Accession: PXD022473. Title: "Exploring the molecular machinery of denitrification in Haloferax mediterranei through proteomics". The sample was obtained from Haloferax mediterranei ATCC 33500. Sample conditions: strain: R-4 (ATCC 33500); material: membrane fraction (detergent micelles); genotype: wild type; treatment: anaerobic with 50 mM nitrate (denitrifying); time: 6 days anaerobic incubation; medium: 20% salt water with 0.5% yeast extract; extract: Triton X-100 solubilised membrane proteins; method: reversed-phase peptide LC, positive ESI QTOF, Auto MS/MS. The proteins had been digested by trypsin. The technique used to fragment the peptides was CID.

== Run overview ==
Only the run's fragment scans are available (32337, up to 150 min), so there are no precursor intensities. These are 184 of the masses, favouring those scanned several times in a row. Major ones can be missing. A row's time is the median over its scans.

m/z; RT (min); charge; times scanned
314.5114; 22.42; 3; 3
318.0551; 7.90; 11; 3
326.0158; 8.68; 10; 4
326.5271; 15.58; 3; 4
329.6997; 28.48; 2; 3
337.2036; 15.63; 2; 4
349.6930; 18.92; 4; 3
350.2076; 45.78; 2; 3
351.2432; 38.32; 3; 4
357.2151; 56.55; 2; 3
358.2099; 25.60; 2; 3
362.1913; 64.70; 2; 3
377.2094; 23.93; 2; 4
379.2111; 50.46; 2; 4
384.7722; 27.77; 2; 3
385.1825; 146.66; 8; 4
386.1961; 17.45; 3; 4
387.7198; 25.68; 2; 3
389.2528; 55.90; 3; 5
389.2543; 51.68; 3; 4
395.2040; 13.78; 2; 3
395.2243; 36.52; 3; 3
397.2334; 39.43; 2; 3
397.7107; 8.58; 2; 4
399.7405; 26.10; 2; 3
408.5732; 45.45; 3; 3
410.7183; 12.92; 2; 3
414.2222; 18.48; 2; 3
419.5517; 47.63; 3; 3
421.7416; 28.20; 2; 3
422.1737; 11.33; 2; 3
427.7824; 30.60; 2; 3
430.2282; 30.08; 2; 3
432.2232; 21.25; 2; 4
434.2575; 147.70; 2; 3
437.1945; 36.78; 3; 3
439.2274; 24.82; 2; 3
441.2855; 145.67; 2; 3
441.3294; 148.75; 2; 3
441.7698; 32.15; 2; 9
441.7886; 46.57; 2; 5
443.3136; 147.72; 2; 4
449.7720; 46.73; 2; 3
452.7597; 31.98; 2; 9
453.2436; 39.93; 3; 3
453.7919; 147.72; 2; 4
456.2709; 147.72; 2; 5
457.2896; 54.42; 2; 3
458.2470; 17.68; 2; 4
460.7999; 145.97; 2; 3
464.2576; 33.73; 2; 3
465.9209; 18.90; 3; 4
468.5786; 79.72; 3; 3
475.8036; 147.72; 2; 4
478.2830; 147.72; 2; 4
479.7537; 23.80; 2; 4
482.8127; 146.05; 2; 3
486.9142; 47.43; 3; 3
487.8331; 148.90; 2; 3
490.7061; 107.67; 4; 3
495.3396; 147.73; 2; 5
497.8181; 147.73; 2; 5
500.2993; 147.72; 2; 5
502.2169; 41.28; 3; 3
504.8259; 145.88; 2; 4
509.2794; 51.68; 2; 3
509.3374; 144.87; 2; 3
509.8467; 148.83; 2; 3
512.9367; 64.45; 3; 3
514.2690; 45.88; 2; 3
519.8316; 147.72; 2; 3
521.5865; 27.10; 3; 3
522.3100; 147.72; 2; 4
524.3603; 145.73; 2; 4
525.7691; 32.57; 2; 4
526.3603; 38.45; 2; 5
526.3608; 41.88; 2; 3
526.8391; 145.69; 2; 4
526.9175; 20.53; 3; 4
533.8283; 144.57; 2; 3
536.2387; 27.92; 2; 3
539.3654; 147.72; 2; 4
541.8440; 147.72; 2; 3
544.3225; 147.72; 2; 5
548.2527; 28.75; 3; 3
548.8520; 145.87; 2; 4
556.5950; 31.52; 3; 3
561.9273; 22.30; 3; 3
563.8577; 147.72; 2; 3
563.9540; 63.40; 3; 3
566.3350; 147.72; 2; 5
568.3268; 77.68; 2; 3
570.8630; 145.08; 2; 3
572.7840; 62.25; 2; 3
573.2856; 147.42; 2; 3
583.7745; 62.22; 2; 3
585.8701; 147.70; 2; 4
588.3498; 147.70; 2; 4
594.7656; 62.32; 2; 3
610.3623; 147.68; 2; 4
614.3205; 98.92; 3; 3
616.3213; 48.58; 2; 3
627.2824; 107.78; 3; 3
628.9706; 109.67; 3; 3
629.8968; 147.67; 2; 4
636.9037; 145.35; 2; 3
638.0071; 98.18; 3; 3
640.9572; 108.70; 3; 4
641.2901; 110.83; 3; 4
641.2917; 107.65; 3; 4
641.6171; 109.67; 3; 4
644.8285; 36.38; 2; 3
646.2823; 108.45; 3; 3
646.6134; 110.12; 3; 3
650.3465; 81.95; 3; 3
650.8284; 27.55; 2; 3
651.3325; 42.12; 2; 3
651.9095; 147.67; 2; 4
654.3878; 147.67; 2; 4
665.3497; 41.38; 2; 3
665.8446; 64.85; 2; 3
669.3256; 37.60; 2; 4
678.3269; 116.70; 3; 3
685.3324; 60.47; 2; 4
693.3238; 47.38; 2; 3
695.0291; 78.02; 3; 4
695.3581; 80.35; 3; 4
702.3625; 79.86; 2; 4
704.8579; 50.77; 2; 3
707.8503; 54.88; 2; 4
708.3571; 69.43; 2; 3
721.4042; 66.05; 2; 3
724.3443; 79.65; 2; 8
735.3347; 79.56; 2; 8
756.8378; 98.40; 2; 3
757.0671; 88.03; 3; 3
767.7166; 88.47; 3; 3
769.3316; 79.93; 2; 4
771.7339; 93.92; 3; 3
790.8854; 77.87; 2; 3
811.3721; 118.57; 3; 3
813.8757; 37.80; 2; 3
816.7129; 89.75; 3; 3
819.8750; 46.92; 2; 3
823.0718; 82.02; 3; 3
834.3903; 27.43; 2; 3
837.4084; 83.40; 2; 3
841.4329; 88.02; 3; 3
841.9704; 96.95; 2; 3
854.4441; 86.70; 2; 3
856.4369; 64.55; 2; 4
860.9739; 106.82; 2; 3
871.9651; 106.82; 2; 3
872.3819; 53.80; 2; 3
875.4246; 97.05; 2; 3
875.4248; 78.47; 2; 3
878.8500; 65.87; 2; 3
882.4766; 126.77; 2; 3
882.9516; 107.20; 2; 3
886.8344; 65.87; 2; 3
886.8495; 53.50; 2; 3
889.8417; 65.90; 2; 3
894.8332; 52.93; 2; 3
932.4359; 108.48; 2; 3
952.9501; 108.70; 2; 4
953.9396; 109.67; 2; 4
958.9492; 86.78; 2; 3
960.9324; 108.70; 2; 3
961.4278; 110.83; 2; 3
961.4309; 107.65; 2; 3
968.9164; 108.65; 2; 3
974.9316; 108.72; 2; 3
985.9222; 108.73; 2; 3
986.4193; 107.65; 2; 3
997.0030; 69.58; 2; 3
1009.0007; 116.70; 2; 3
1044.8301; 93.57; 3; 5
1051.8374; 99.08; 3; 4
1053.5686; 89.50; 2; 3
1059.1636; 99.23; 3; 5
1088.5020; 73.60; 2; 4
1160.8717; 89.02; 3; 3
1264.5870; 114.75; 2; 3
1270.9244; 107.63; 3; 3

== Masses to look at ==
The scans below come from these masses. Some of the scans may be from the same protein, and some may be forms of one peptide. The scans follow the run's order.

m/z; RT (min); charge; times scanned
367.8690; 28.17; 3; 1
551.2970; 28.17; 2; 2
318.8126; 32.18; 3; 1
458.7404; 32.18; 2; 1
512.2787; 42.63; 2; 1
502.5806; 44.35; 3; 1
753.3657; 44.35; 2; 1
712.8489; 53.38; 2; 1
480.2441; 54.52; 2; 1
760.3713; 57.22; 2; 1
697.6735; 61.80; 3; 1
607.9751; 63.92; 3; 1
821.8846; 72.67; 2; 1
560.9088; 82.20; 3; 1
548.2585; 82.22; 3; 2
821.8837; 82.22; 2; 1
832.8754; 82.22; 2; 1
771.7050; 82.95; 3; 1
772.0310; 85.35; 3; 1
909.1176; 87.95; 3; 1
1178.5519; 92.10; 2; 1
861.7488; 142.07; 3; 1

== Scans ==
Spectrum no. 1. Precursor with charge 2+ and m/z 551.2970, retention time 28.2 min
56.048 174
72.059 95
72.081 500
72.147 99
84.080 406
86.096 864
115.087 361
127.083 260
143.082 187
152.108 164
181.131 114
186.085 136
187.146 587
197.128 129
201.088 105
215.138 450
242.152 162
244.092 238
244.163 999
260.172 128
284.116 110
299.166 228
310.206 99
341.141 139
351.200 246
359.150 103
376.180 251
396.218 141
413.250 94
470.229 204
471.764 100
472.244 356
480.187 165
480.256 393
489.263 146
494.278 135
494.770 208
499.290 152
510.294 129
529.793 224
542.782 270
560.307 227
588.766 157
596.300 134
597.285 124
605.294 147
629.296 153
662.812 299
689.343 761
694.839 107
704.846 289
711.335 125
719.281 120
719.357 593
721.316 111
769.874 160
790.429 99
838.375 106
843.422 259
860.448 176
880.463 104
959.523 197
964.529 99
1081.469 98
Likeliest peptide: AAVK(+43.01)EALNDK [90%]
Protein: DNA-binding protein (HFX_0195, I3R126)
Peaks accounted for: {"72.081": "immonium V", "84.080": "immonium K-17", "86.096": "immonium L/I", "115.087": "a2", "143.082": "b2", "242.152": "b3", "359.150": "y3-17", "376.180": "y3", "396.218": "b4-17", "413.250": "b4", "472.244": "y4-17", "480.256": "y8^2", "489.263": "y4", "542.782": "parent-17^2", "560.307": "y5", "596.300": "b6-17", "689.343": "y6", "843.422": "y7-17", "860.448": "y7", "959.523": "y8"}

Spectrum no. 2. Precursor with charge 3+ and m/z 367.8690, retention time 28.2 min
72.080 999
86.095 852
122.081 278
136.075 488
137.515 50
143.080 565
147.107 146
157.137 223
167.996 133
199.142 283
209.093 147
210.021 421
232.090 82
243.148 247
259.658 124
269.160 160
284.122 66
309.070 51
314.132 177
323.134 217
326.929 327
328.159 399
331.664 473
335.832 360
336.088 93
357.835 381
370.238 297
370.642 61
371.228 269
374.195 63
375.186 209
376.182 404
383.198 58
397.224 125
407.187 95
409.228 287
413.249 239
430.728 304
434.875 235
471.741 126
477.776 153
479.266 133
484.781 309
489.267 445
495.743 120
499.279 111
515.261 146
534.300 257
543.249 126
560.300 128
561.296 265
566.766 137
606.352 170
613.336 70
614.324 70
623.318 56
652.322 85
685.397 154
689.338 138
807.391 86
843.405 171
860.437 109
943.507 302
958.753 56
Same neutral mass as scan 1, in a different charge state and at about the same time. Shared peaks include scan 1's b2, b4, y3, y4, y5, y6 and y7.
Likeliest peptide: AAVK(+43.01)EALNDK [90%]
Protein: DNA-binding protein (HFX_0195, I3R126)
Peaks accounted for: {"72.080": "immonium V", "86.095": "immonium L/I", "143.080": "b2", "376.182": "y3", "413.249": "b4", "430.728": "y7^2", "471.741": "y8-17^2", "489.267": "y4", "560.300": "y5", "613.336": "b6", "689.338": "y6", "843.405": "y7-17", "860.437": "y7"}

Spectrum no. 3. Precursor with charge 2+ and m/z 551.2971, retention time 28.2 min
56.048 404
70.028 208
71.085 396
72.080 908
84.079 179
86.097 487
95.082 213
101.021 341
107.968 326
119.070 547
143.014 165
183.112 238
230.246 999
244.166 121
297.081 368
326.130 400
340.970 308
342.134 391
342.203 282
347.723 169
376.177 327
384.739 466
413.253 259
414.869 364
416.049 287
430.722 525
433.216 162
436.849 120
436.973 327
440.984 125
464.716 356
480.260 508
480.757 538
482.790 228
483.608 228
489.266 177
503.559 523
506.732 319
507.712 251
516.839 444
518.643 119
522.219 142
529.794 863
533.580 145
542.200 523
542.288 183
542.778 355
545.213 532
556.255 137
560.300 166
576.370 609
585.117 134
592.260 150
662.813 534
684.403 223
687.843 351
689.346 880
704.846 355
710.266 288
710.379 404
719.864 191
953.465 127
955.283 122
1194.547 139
The same precursor as scan 1 and at about the same time. Shared peaks include scan 1's b4, y3, y4, y5, y6 and y8^2.
Likeliest peptide: AAVK(+43.01)EALNDK [90%]
Protein: DNA-binding protein (HFX_0195, I3R126)
Peaks accounted for: {"72.080": "immonium V", "86.097": "immonium L/I", "376.177": "y3", "413.253": "b4", "430.722": "y7^2", "480.260": "y8^2", "480.757": "y8^2 M+1", "489.266": "y4", "542.288": "b5", "542.778": "parent-17^2", "560.300": "y5", "689.346": "y6"}

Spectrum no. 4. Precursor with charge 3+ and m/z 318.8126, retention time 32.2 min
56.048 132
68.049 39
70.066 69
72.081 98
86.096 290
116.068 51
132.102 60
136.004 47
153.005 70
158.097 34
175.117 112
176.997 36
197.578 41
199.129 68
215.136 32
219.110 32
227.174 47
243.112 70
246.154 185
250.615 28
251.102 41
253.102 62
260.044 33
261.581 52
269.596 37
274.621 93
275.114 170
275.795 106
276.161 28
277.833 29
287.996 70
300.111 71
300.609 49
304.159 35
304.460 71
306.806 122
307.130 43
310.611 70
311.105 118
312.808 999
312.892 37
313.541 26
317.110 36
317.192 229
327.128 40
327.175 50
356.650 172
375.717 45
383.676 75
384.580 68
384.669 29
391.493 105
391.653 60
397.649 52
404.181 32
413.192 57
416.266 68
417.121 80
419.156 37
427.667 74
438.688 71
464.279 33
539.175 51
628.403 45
Likeliest peptide: ELLEDAAR with a calcium ion in place of two protons (+37.947 Da); the site is not settled [90%]
Protein: DNA-binding protein (HFX_0195, I3R126)
Peaks accounted for: {"86.096": "immonium L/I", "175.117": "y1", "215.136": "a2", "227.174": "internal LL", "246.154": "y2", "275.795": "y7^3", "300.111": "y5^2", "312.808": "parent-18^3", "317.192": "y3", "356.650": "y6^2", "404.181": "y7-18^2", "413.192": "y7^2"}

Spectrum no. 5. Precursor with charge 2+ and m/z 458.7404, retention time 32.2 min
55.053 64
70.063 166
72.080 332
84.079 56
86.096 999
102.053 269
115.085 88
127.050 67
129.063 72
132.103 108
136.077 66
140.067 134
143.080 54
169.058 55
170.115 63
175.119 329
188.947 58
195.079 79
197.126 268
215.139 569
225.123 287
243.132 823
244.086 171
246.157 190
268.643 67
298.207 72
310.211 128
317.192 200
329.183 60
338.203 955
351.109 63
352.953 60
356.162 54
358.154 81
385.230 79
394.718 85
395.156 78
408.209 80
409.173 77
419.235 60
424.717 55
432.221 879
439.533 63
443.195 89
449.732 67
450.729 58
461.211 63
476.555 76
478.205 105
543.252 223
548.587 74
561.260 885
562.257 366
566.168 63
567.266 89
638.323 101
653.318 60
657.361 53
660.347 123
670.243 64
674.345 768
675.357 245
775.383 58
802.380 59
Compared with scan 4, the neutral mass is about 37.95 Da lighter. Recurring here: scan 4's y1, y2 and y3.
Likeliest peptide: ELLEDAAR [99%]
Protein: DNA-binding protein (HFX_0195, I3R126)
Peaks accounted for: {"86.096": "immonium L/I", "102.053": "a1", "115.085": "internal AA-28", "143.080": "internal AA", "175.119": "y1", "215.139": "a2", "225.123": "b2-18", "243.132": "b2", "246.157": "y2", "317.192": "y3", "338.203": "b3-18", "432.221": "y4", "449.732": "parent-18^2", "543.252": "y5-18", "561.260": "y5", "653.318": "b6-18", "674.345": "y6"}

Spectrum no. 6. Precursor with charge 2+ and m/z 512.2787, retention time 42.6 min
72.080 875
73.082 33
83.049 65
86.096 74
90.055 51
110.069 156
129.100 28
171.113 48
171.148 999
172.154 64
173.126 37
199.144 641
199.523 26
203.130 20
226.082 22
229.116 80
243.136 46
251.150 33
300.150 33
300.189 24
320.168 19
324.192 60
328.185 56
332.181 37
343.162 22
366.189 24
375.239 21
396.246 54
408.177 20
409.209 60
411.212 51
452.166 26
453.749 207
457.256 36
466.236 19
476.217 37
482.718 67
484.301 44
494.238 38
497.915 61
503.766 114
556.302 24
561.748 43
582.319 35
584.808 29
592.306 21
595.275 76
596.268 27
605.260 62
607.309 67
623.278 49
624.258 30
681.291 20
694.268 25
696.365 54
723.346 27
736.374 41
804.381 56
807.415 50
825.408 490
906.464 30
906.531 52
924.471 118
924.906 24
Likeliest peptide: VVENIHELA [99%]
Protein: Isocitrate dehydrogenase (NADP(+)) (icd, I3R7T1)
Peaks accounted for: {"72.080": "immonium V", "73.082": "immonium V M+1", "86.096": "immonium L/I", "90.055": "y1", "110.069": "immonium H", "171.148": "a2", "199.144": "b2", "229.116": "internal VE", "251.150": "internal IH", "300.189": "a3", "328.185": "b3", "332.181": "y3", "343.162": "internal VEN", "411.212": "b7^2", "503.766": "parent-17^2", "582.319": "y5", "696.365": "y6", "804.381": "b7-17", "825.408": "y7", "906.464": "y8-18", "924.471": "y8"}

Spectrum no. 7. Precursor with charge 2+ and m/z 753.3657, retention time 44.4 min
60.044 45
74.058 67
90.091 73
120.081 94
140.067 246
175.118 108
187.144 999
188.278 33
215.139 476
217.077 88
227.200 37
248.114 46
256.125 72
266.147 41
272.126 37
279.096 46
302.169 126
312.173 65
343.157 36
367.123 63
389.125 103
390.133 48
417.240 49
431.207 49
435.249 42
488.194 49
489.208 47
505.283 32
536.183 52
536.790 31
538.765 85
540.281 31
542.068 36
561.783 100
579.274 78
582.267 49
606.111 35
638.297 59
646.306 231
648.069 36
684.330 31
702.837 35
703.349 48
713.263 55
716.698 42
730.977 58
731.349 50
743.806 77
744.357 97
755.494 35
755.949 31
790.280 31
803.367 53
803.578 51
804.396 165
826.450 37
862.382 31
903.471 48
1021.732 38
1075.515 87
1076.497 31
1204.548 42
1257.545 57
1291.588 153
Likeliest peptide: TISEGDVTYDLHR [99%]
Protein: Isocitrate dehydrogenase (NADP(+)) (icd, I3R7T1)
Peaks accounted for: {"60.044": "immonium S", "74.058": "a1", "175.118": "y1", "187.144": "a2", "215.139": "b2", "279.096": "internal YD", "302.169": "b3", "312.173": "y2", "431.207": "b4", "540.281": "y4", "646.306": "y11^2", "684.330": "b7-18", "702.837": "y12^2", "703.349": "y5", "744.357": "parent-18^2", "803.367": "b8", "804.396": "y6", "903.471": "y7", "1075.515": "y9", "1204.548": "y10", "1291.588": "y11"}

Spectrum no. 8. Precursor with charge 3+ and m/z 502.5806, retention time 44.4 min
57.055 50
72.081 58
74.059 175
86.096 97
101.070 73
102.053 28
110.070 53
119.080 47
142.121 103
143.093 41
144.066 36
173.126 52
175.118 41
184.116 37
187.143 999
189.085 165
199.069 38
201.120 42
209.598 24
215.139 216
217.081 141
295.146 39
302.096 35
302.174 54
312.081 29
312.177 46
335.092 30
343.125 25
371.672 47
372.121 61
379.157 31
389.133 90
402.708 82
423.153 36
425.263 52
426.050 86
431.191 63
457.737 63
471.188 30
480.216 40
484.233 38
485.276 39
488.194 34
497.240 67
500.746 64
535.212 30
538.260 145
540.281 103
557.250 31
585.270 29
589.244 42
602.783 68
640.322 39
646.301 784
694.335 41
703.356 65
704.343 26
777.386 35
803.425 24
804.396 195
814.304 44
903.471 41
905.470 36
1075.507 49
Same neutral mass as scan 7, at another charge and at about the same time. Shared peaks include scan 7's y1, y2, y4, y5, y6, y7, y9 and y11^2.
Likeliest peptide: TISEGDVTYDLHR [99%]
Protein: Isocitrate dehydrogenase (NADP(+)) (icd, I3R7T1)
Peaks accounted for: {"72.081": "immonium V", "74.059": "a1", "86.096": "immonium L/I", "102.053": "immonium E", "110.070": "immonium H", "175.118": "y1", "187.143": "a2", "189.085": "internal SE-28", "199.069": "internal SE-18", "215.139": "b2", "217.081": "internal SE", "295.146": "y2-17", "302.096": "internal EGD", "302.174": "b3", "312.177": "y2", "389.133": "internal SEGD", "402.708": "y6^2", "425.263": "y3", "500.746": "y8-18^2", "538.260": "y9^2", "540.281": "y4", "602.783": "y10^2", "646.301": "y11^2", "694.335": "y12-17^2", "703.356": "y5", "804.396": "y6", "903.471": "y7", "1075.507": "y9"}

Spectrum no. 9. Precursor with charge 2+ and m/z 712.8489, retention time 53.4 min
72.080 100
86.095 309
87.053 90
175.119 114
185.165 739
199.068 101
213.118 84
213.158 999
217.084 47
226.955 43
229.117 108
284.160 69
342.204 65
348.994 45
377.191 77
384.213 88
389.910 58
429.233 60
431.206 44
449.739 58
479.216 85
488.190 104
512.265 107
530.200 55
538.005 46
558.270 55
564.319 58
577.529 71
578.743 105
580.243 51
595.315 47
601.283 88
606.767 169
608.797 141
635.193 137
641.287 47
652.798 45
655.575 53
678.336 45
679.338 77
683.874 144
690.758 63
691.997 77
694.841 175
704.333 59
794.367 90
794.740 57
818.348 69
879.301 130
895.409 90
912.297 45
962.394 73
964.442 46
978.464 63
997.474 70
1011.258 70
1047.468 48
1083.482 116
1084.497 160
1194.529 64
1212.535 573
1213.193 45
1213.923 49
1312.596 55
Likeliest peptide: LVESTTDDEFLR [99%]
Protein: DUF92 domain-containing protein (HFX_2328, I3R705)
Peaks accounted for: {"72.080": "immonium V", "86.095": "immonium L/I", "175.119": "y1", "185.165": "a2", "213.158": "b2", "229.117": "internal VE", "342.204": "b3", "429.233": "b4", "512.265": "b5-18", "564.319": "y4", "606.767": "y10^2", "679.338": "y5", "704.333": "parent-17^2", "794.367": "y6", "895.409": "y7", "978.464": "y8-18", "1083.482": "y9", "1194.529": "y10-18", "1212.535": "y10"}

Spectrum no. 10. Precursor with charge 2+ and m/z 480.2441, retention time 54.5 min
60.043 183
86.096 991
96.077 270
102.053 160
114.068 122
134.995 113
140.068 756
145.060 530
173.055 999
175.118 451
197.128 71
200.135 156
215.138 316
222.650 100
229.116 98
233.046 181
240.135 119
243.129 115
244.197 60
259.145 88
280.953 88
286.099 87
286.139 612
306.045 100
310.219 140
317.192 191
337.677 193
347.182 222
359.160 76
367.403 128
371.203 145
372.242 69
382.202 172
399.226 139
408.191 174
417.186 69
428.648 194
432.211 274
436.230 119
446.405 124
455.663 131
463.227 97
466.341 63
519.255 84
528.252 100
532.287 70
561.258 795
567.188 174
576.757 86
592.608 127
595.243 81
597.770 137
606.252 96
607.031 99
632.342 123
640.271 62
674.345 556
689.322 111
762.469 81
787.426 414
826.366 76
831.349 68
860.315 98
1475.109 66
Against scan 5, the neutral mass is about 43.01 Da heavier. Shared peaks include that scan's y1, y3, y5 and y6. Moved by the same mass: scan 5's b2 to 286.139.
Likeliest peptide: (+43.01)-ELLEDAAR [90%]
Protein: DNA-binding protein (HFX_0195, I3R126)
Peaks accounted for: {"86.096": "immonium L/I", "102.053": "immonium E", "145.060": "a1", "173.055": "b1", "175.118": "y1", "286.139": "b2", "317.192": "y3", "337.677": "y6^2", "399.226": "b3", "561.258": "y5", "674.345": "y6", "787.426": "y7"}

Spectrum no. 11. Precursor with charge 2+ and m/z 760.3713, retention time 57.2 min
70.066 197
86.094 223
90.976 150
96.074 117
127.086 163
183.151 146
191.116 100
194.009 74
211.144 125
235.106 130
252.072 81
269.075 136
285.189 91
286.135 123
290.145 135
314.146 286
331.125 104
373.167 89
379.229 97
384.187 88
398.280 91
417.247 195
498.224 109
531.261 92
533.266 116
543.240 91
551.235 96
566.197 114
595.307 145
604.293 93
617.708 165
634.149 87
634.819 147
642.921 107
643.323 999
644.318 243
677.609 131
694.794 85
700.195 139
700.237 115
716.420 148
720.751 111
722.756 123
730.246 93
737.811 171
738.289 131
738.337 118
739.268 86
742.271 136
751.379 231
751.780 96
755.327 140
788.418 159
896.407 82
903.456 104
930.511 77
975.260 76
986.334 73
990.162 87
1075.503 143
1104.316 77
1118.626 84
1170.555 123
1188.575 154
Likeliest peptide: FSPLGDDAIAEQTR [99%]
Protein: Replication factor C small subunit (rfc, M0J1E6)
Peaks accounted for: {"70.066": "immonium P", "86.094": "immonium L/I", "235.106": "b2", "314.146": "b3-18", "533.266": "y4", "604.293": "y5", "634.819": "y12-17^2", "643.323": "y12^2", "751.379": "parent-18^2", "788.418": "y7", "903.456": "y8", "1075.503": "y10", "1170.555": "y11-18", "1188.575": "y11"}

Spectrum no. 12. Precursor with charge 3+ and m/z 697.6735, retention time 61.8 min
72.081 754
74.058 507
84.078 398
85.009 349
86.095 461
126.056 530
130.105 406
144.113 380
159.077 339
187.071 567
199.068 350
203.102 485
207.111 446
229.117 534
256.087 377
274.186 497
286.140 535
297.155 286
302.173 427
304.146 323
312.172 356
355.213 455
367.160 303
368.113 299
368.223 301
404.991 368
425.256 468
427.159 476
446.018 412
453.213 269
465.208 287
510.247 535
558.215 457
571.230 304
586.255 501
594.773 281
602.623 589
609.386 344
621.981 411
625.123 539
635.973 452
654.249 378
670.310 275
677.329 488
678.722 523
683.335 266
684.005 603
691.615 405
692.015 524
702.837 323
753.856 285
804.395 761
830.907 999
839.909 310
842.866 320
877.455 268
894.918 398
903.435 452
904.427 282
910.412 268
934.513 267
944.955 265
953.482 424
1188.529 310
Likeliest peptide: DAVEK(+43.01)TISEGDVTYDLHR [25%]
Protein: Isocitrate dehydrogenase (NADP(+)) (icd, I3R7T1), if the peptide is right
Peaks accounted for: {"72.081": "immonium V", "74.058": "immonium T", "86.095": "immonium L/I", "159.077": "a2", "187.071": "b2", "286.140": "b3", "312.172": "y2", "425.256": "y3", "586.255": "b11-17^2", "594.773": "b11^2", "602.623": "y15^3", "670.310": "b6-17", "702.837": "y12^2", "804.395": "y6", "894.918": "y15-17^2", "903.435": "y15^2", "1188.529": "b11"}

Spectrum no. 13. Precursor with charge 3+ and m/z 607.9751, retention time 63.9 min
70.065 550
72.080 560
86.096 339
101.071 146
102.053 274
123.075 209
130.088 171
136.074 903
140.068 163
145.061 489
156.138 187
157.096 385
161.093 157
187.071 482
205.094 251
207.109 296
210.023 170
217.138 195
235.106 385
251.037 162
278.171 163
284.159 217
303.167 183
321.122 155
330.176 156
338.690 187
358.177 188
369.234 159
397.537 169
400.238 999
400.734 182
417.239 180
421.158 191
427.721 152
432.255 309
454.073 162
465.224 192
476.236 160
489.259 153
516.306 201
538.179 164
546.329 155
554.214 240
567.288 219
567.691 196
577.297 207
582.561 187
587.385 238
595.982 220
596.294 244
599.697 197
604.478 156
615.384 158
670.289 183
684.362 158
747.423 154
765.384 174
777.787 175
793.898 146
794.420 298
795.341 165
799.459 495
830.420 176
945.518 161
Likeliest peptide: YAGEDKVNPTAMILSGR [30%]
Protein: Isocitrate dehydrogenase (NADP(+)) (icd, I3R7T1), if the peptide is right
Peaks accounted for: {"70.065": "immonium P", "72.080": "immonium V", "86.096": "immonium L/I", "102.053": "immonium E", "136.074": "immonium Y", "207.109": "a2", "235.106": "b2", "330.176": "y6-17^2", "338.690": "y6^2", "432.255": "y4", "747.423": "y7", "794.420": "y15^2", "945.518": "y9"}

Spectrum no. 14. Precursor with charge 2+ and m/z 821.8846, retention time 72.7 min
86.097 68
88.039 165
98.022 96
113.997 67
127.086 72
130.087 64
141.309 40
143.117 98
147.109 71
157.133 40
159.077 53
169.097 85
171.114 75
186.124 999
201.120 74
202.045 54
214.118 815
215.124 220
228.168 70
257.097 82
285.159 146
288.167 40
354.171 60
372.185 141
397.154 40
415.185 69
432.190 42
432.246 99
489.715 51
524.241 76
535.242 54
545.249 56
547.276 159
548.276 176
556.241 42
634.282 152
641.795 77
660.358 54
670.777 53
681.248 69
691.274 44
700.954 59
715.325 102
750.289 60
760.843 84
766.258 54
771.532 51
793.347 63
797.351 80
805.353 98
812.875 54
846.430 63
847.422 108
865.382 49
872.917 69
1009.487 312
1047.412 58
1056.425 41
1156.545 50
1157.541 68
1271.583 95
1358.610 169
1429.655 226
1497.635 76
Likeliest peptide: NVASDFYDALDGEVK [99%]
Protein: DNA-binding protein (HFX_0195, I3R126)
Peaks accounted for: {"86.097": "immonium L/I", "88.039": "immonium D", "130.087": "y1-17", "143.117": "internal VA-28", "159.077": "internal AS", "171.114": "internal VA", "186.124": "a2", "214.118": "b2", "285.159": "b3", "354.171": "b4-18", "372.185": "b4", "415.185": "internal DALD", "432.246": "y4", "547.276": "y5", "634.282": "b6", "660.358": "y6", "715.325": "y13^2", "797.351": "b7", "812.875": "parent-18^2", "846.430": "y8", "1009.487": "y9", "1156.545": "y10", "1157.541": "y10 M+1", "1271.583": "y11", "1358.610": "y12", "1429.655": "y13"}

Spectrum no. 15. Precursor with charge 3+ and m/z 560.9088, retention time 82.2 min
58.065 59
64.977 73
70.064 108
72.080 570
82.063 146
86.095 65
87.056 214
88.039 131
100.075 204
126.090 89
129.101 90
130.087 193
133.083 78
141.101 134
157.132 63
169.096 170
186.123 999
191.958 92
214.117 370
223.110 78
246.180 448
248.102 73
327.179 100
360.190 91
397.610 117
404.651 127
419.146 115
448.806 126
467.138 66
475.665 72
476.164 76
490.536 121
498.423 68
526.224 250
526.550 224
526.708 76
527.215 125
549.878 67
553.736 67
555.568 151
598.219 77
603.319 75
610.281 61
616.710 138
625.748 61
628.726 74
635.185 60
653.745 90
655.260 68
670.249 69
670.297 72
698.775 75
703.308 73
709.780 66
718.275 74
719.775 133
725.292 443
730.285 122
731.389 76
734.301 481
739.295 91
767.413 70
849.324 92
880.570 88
Likeliest peptide: NVASDFYDALDGEVK with a calcium ion in place of two protons (+37.947 Da) (unlocalised) [35%]
Protein: DNA-binding protein (HFX_0195, I3R126), if the peptide is right
Peaks accounted for: {"72.080": "immonium V", "86.095": "immonium L/I", "87.056": "a1", "88.039": "immonium D", "129.101": "y1-18", "130.087": "y1-17", "186.123": "a2", "214.117": "b2", "246.180": "y2", "655.260": "y11^2", "698.775": "y12^2", "725.292": "y13-18^2", "731.389": "y7", "734.301": "y13^2"}

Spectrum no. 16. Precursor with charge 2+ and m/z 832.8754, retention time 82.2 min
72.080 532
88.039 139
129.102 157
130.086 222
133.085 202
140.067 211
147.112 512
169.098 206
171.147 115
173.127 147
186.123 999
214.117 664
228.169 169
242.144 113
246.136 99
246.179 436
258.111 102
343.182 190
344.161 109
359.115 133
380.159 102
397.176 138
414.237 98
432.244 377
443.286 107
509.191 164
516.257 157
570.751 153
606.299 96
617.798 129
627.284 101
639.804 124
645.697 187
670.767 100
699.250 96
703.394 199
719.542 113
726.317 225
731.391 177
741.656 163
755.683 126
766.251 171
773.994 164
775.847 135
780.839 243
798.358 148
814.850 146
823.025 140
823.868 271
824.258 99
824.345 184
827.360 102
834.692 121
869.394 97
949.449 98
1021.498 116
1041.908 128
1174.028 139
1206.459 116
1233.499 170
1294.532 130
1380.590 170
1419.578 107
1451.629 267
Relative to scan 14, the neutral mass is about 21.98 Da heavier. The peaks in common include that scan's b2 and y4. Moved by the same mass, divided by the ion's charge: scan 14's y12 to 1380.590, y13 to 1451.629, y13^2 to 726.317.
Likeliest peptide: NVASDFYDALDGEVK, carrying a sodium ion in place of a proton (+21.982 Da) at an undetermined site [90%]
Protein: DNA-binding protein (HFX_0195, I3R126)
Peaks accounted for: {"72.080": "immonium V", "88.039": "immonium D", "129.102": "y1-18", "130.086": "y1-17", "147.112": "y1", "186.123": "a2", "214.117": "b2", "228.169": "y2-18", "246.179": "y2", "414.237": "y4-18", "432.244": "y4", "726.317": "y13^2", "731.391": "y7", "775.847": "y14^2", "823.868": "parent-18^2", "1233.499": "b11", "1380.590": "y12", "1419.578": "b13", "1451.629": "y13"}

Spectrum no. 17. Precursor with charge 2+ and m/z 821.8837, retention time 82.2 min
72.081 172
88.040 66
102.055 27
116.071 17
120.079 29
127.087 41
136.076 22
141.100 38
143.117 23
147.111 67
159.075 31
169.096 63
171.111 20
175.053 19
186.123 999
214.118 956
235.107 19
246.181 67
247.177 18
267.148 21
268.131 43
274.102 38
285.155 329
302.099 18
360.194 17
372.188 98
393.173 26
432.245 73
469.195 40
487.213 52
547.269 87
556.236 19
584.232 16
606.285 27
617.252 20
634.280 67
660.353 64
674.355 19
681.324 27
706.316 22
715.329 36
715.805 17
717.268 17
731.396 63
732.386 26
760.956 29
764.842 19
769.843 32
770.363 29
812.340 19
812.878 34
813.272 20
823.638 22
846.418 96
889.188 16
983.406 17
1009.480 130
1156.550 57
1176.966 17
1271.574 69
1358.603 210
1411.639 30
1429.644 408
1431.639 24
Same precursor as scan 14, but 10 min later. Recurring here: that scan's y6, y8, y9, y10, y11, y12, y13 and y13^2.
Likeliest peptide: NVASDFYDALDGEVK [99%]
Protein: DNA-binding protein (HFX_0195, I3R126)
Peaks accounted for: {"72.081": "immonium V", "88.040": "immonium D", "102.055": "immonium E", "120.079": "immonium F", "136.076": "immonium Y", "143.117": "internal VA-28", "147.111": "y1", "159.075": "internal AS", "171.111": "internal VA", "186.123": "a2", "214.118": "b2", "246.181": "y2", "267.148": "b3-18", "268.131": "b3-17", "274.102": "internal ASD", "285.155": "b3", "302.099": "internal DGE", "372.188": "b4", "432.245": "y4", "487.213": "b5", "547.269": "y5", "606.285": "a6", "617.252": "b6-17", "634.280": "b6", "660.353": "y6", "706.316": "y13-18^2", "715.329": "y13^2", "731.396": "y7", "812.878": "parent-18^2", "846.418": "y8", "983.406": "b9", "1009.480": "y9", "1156.550": "y10", "1271.574": "y11", "1358.603": "y12", "1411.639": "y13-18", "1429.644": "y13"}

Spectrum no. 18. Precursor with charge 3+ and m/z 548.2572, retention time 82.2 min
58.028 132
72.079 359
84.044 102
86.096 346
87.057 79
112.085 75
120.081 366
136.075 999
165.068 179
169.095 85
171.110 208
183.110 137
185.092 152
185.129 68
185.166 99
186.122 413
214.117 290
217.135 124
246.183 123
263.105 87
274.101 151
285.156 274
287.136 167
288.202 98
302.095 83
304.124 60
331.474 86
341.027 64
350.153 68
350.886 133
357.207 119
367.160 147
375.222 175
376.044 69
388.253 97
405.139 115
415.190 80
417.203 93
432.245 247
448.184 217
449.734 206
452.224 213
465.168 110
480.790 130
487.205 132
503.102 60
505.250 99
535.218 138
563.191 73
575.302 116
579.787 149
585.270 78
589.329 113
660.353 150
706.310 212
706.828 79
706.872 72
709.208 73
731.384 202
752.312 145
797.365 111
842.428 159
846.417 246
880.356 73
Same neutral mass as scan 17, in a different charge state and at about the same time. The peaks in common include that scan's b2, b3, y2, y4, y6, y7 and y8.
Likeliest peptide: NVASDFYDALDGEVK [99%]
Protein: DNA-binding protein (HFX_0195, I3R126)
Peaks accounted for: {"72.079": "immonium V", "84.044": "immonium E-18", "86.096": "immonium L/I", "120.081": "immonium F", "136.075": "immonium Y", "171.110": "internal VA", "185.129": "internal AL", "186.122": "a2", "214.117": "b2", "246.183": "y2", "274.101": "internal ASD", "285.156": "b3", "302.095": "internal DGE", "357.207": "y3-18", "375.222": "y3", "432.245": "y4", "505.250": "y9^2", "660.353": "y6", "706.310": "y13-18^2", "706.828": "y13-17^2", "731.384": "y7", "846.417": "y8"}

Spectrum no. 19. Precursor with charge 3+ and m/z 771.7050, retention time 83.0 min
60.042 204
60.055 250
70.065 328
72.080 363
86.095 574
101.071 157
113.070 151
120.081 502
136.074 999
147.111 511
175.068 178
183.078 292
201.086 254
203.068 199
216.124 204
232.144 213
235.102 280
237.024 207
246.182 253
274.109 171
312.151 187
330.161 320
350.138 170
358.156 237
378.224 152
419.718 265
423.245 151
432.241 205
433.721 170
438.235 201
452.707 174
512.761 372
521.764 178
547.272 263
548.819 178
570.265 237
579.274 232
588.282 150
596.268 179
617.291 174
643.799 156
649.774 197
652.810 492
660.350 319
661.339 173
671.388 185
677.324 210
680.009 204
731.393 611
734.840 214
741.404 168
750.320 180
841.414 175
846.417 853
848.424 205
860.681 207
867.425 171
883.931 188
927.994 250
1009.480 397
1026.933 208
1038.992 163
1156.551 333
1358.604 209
Against scan 14, the neutral mass is about 670.34 Da heavier. Recurring here: scan 14's y4, y5, y6, y8, y9, y10 and y12.
Likeliest peptide: EALNDKNVASDFYDALDGEVK [99%]
Protein: DNA-binding protein (HFX_0195, I3R126)
Peaks accounted for: {"72.080": "immonium V", "86.095": "immonium L/I", "120.081": "immonium F", "136.074": "immonium Y", "147.111": "y1", "183.078": "b2-18", "201.086": "b2", "246.182": "y2", "432.241": "y4", "433.721": "b8-18^2", "512.761": "b10-18^2", "521.764": "b10^2", "547.272": "y5", "570.265": "b11-18^2", "579.274": "b11^2", "643.799": "b12-18^2", "652.810": "b12^2", "660.350": "y6", "731.393": "y7", "846.417": "y8", "867.425": "b8-17", "1009.480": "y9", "1156.551": "y10", "1358.604": "y12"}

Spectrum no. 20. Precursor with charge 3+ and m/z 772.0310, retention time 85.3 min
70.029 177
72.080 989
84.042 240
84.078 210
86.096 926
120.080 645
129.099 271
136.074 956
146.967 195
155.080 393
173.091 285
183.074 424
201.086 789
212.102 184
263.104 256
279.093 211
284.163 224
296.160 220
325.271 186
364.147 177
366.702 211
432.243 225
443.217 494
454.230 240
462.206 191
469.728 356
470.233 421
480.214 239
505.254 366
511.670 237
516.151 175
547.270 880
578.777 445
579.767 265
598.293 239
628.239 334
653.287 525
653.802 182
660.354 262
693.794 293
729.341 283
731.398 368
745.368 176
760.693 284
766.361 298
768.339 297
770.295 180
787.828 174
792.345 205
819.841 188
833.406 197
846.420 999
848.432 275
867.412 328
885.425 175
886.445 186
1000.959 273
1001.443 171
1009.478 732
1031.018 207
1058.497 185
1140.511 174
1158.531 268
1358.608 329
Against scan 19, the neutral mass is about 0.98 Da heavier. The peaks in common include that scan's b2, y4, y5, y6, y7, y8, y9 and y12. Shifted by that mass, divided by the ion's charge: that scan's b11^2 to 579.767.
Likeliest peptide: EALN(+0.98)DKNVASDFYDALDGEVK [65%]; else EALNDKN(+0.98)VASDFYDALDGEVK [30%]
Protein: DNA-binding protein (HFX_0195, I3R126)
Fragments explained for the leading candidate: {"72.080": "immonium V", "86.096": "immonium L/I", "120.080": "immonium F", "136.074": "immonium Y", "173.091": "a2", "183.074": "b2-18", "201.086": "b2", "263.104": "internal DF", "296.160": "b3-18", "432.243": "y4", "443.217": "b8^2", "469.728": "b9-18^2", "470.233": "b9-18^2 M+1", "547.270": "y5", "578.777": "y10^2", "579.767": "b11^2", "660.354": "y6", "731.398": "y7", "766.361": "parent-17^3", "768.339": "b7-18", "792.345": "b14^2", "846.420": "y8", "867.412": "b8-18", "885.425": "b8", "1000.959": "y18^2", "1009.478": "y9", "1140.511": "b11-18", "1158.531": "b11", "1358.608": "y12"}

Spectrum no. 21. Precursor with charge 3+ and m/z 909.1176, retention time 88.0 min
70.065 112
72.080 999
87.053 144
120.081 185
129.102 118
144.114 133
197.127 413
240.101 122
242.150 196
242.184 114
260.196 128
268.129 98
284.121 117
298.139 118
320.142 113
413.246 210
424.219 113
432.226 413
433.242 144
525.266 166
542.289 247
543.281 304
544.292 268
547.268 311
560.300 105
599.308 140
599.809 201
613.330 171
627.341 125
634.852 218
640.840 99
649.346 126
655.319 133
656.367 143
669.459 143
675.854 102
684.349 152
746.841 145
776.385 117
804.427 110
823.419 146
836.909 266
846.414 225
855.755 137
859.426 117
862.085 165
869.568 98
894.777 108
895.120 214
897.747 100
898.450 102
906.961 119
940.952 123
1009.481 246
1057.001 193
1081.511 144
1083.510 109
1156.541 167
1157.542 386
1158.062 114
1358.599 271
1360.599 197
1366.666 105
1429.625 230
Likeliest peptide: AAVK(+43.01)EALNDKNVASDFYDALDGEVK [40%]
Protein: DNA-binding protein (HFX_0195, I3R126), if the peptide is right
Peaks accounted for: {"72.080": "immonium V", "120.081": "immonium F", "129.102": "y1-18", "242.150": "b3", "413.246": "b4", "525.266": "b5-17", "542.289": "b5", "547.268": "y5", "599.308": "b11^2", "599.809": "b11^2 M+1", "613.330": "b6", "675.854": "b13-17^2", "776.385": "b15-18^2", "823.419": "b8-17", "846.414": "y8", "1009.481": "y9", "1057.001": "y19^2", "1081.511": "b20-17^2", "1083.510": "y20-18^2", "1156.541": "y10", "1358.599": "y12", "1429.625": "y13"}

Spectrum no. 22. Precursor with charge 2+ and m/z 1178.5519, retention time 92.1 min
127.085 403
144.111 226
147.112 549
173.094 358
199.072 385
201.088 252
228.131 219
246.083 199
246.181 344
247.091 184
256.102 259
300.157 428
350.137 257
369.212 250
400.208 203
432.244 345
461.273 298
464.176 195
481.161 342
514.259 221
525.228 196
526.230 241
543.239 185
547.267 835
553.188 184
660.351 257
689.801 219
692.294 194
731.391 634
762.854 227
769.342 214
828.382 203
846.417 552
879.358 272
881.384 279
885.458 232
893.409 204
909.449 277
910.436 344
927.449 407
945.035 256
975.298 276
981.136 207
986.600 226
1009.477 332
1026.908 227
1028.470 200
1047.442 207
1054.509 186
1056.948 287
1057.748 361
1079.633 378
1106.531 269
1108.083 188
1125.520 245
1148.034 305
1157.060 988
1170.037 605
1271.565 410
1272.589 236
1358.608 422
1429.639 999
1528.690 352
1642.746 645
Compared with scan 19, the neutral mass is about 43.00 Da heavier. The peaks in common include scan 19's y2, y4, y5, y6, y7, y8, y9 and y12.
Likeliest peptide: EALNDK(+43.01)NVASDFYDALDGEVK [90%]
Protein: DNA-binding protein (HFX_0195, I3R126)
Peaks accounted for: {"147.112": "y1", "173.094": "a2", "201.088": "b2", "246.181": "y2", "432.244": "y4", "514.259": "internal LNDK(+43.01)", "525.228": "b5-18", "543.239": "b5", "547.267": "y5", "660.351": "y6", "731.391": "y7", "828.382": "b7", "846.417": "y8", "909.449": "b8-18", "910.436": "b8-17", "927.449": "b8", "1009.477": "y9", "1047.442": "b19-17^2", "1170.037": "parent-17^2", "1271.565": "y11", "1358.608": "y12", "1429.639": "y13", "1528.690": "y14", "1642.746": "y15"}

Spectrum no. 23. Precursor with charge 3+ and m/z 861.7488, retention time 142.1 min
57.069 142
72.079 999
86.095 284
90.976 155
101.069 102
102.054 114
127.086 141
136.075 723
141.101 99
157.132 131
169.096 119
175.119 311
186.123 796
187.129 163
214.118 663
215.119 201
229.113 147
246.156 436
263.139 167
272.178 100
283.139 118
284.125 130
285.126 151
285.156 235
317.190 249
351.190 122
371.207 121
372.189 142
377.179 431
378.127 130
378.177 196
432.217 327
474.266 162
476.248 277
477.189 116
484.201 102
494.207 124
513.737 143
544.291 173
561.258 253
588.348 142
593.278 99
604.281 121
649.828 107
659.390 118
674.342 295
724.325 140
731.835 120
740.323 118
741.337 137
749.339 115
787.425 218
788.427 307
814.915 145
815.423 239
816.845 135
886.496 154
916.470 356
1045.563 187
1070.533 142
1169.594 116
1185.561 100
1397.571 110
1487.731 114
Compared with scan 10, this peptide measures about 1623.75 Da heavier. Recurring here: scan 10's y1, y3, y5, y6 and y7.
Likeliest peptide: NVASDFYDALDGEVK(+43.01)ELLEDAAR [90%]
Protein: DNA-binding protein (HFX_0195, I3R126)
Peaks accounted for: {"72.079": "immonium V", "86.095": "immonium L/I", "102.054": "immonium E", "136.075": "immonium Y", "175.119": "y1", "186.123": "a2", "187.129": "a2 M+1", "214.118": "b2", "215.119": "b2 M+1", "246.156": "y2", "285.156": "b3", "317.190": "y3", "372.189": "b4", "432.217": "y4", "544.291": "y9^2", "561.258": "y5", "649.828": "y11-17^2", "674.342": "y6", "787.425": "y7", "916.470": "y8", "1070.533": "y9-17", "1169.594": "y10-17", "1185.561": "y21^2", "1397.571": "b13", "1487.731": "y13"}

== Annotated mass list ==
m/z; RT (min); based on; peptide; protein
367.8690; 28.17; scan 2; AAVK(+43.01)EALNDK; DNA-binding protein (I3R126)
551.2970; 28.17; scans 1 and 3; AAVK(+43.01)EALNDK; DNA-binding protein (I3R126)
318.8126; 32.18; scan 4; ELLEDAAR + a calcium ion in place of two protons (+37.947 Da) (site open); DNA-binding protein (I3R126)
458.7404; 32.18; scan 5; ELLEDAAR; DNA-binding protein (I3R126)
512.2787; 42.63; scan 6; VVENIHELA; icd
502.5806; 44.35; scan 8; TISEGDVTYDLHR; icd
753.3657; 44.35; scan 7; TISEGDVTYDLHR; icd
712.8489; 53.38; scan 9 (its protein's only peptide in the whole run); LVESTTDDEFLR; DUF92 domain-containing protein (I3R705) (rests on one peptide)
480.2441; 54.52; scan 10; (+43.01)-ELLEDAAR; DNA-binding protein (I3R126)
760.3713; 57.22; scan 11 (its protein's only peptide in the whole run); FSPLGDDAIAEQTR; rfc (rests on one peptide)
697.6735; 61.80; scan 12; DAVEK(+43.01)TISEGDVTYDLHR (only a guess); icd, if the peptide is right
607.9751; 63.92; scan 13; YAGEDKVNPTAMILSGR (only a guess); icd, if the peptide is right
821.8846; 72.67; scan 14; NVASDFYDALDGEVK; DNA-binding protein (I3R126)
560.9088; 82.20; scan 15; NVASDFYDALDGEVK, carrying a calcium ion in place of two protons (+37.947 Da) at an undetermined site (only a guess); DNA-binding protein (I3R126), if the peptide is right
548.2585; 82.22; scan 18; NVASDFYDALDGEVK; DNA-binding protein (I3R126)
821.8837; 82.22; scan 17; NVASDFYDALDGEVK; DNA-binding protein (I3R126)
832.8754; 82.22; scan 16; NVASDFYDALDGEVK plus a sodium ion in place of a proton (+21.982 Da), site not determined; DNA-binding protein (I3R126)
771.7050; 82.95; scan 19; EALNDKNVASDFYDALDGEVK; DNA-binding protein (I3R126)
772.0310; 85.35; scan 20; EALN(+0.98)DKNVASDFYDALDGEVK (site uncertain); DNA-binding protein (I3R126)
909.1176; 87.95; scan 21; AAVK(+43.01)EALNDKNVASDFYDALDGEVK (only a guess); DNA-binding protein (I3R126), if the peptide is right
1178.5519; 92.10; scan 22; EALNDK(+43.01)NVASDFYDALDGEVK; DNA-binding protein (I3R126)
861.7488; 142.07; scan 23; NVASDFYDALDGEVK(+43.01)ELLEDAAR; DNA-binding protein (I3R126)

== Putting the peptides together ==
- Scans 1, 2, 3, 4, 5, 10, 14, 16, 17, 18, 19, 20, 22 and 23: 5 peptides of DNA-binding protein (HFX_0195, I3R126). These scans cover residues 8-40 of its 55 residues. Scans 15 and 21 may belong here too.
- Scans 6, 7 and 8: 2 peptides of Isocitrate dehydrogenase (NADP(+)) (icd, I3R7T1). These scans cover residues 382-394 and 411-419 of its 419 residues. Scans 12 and 13 may belong here too.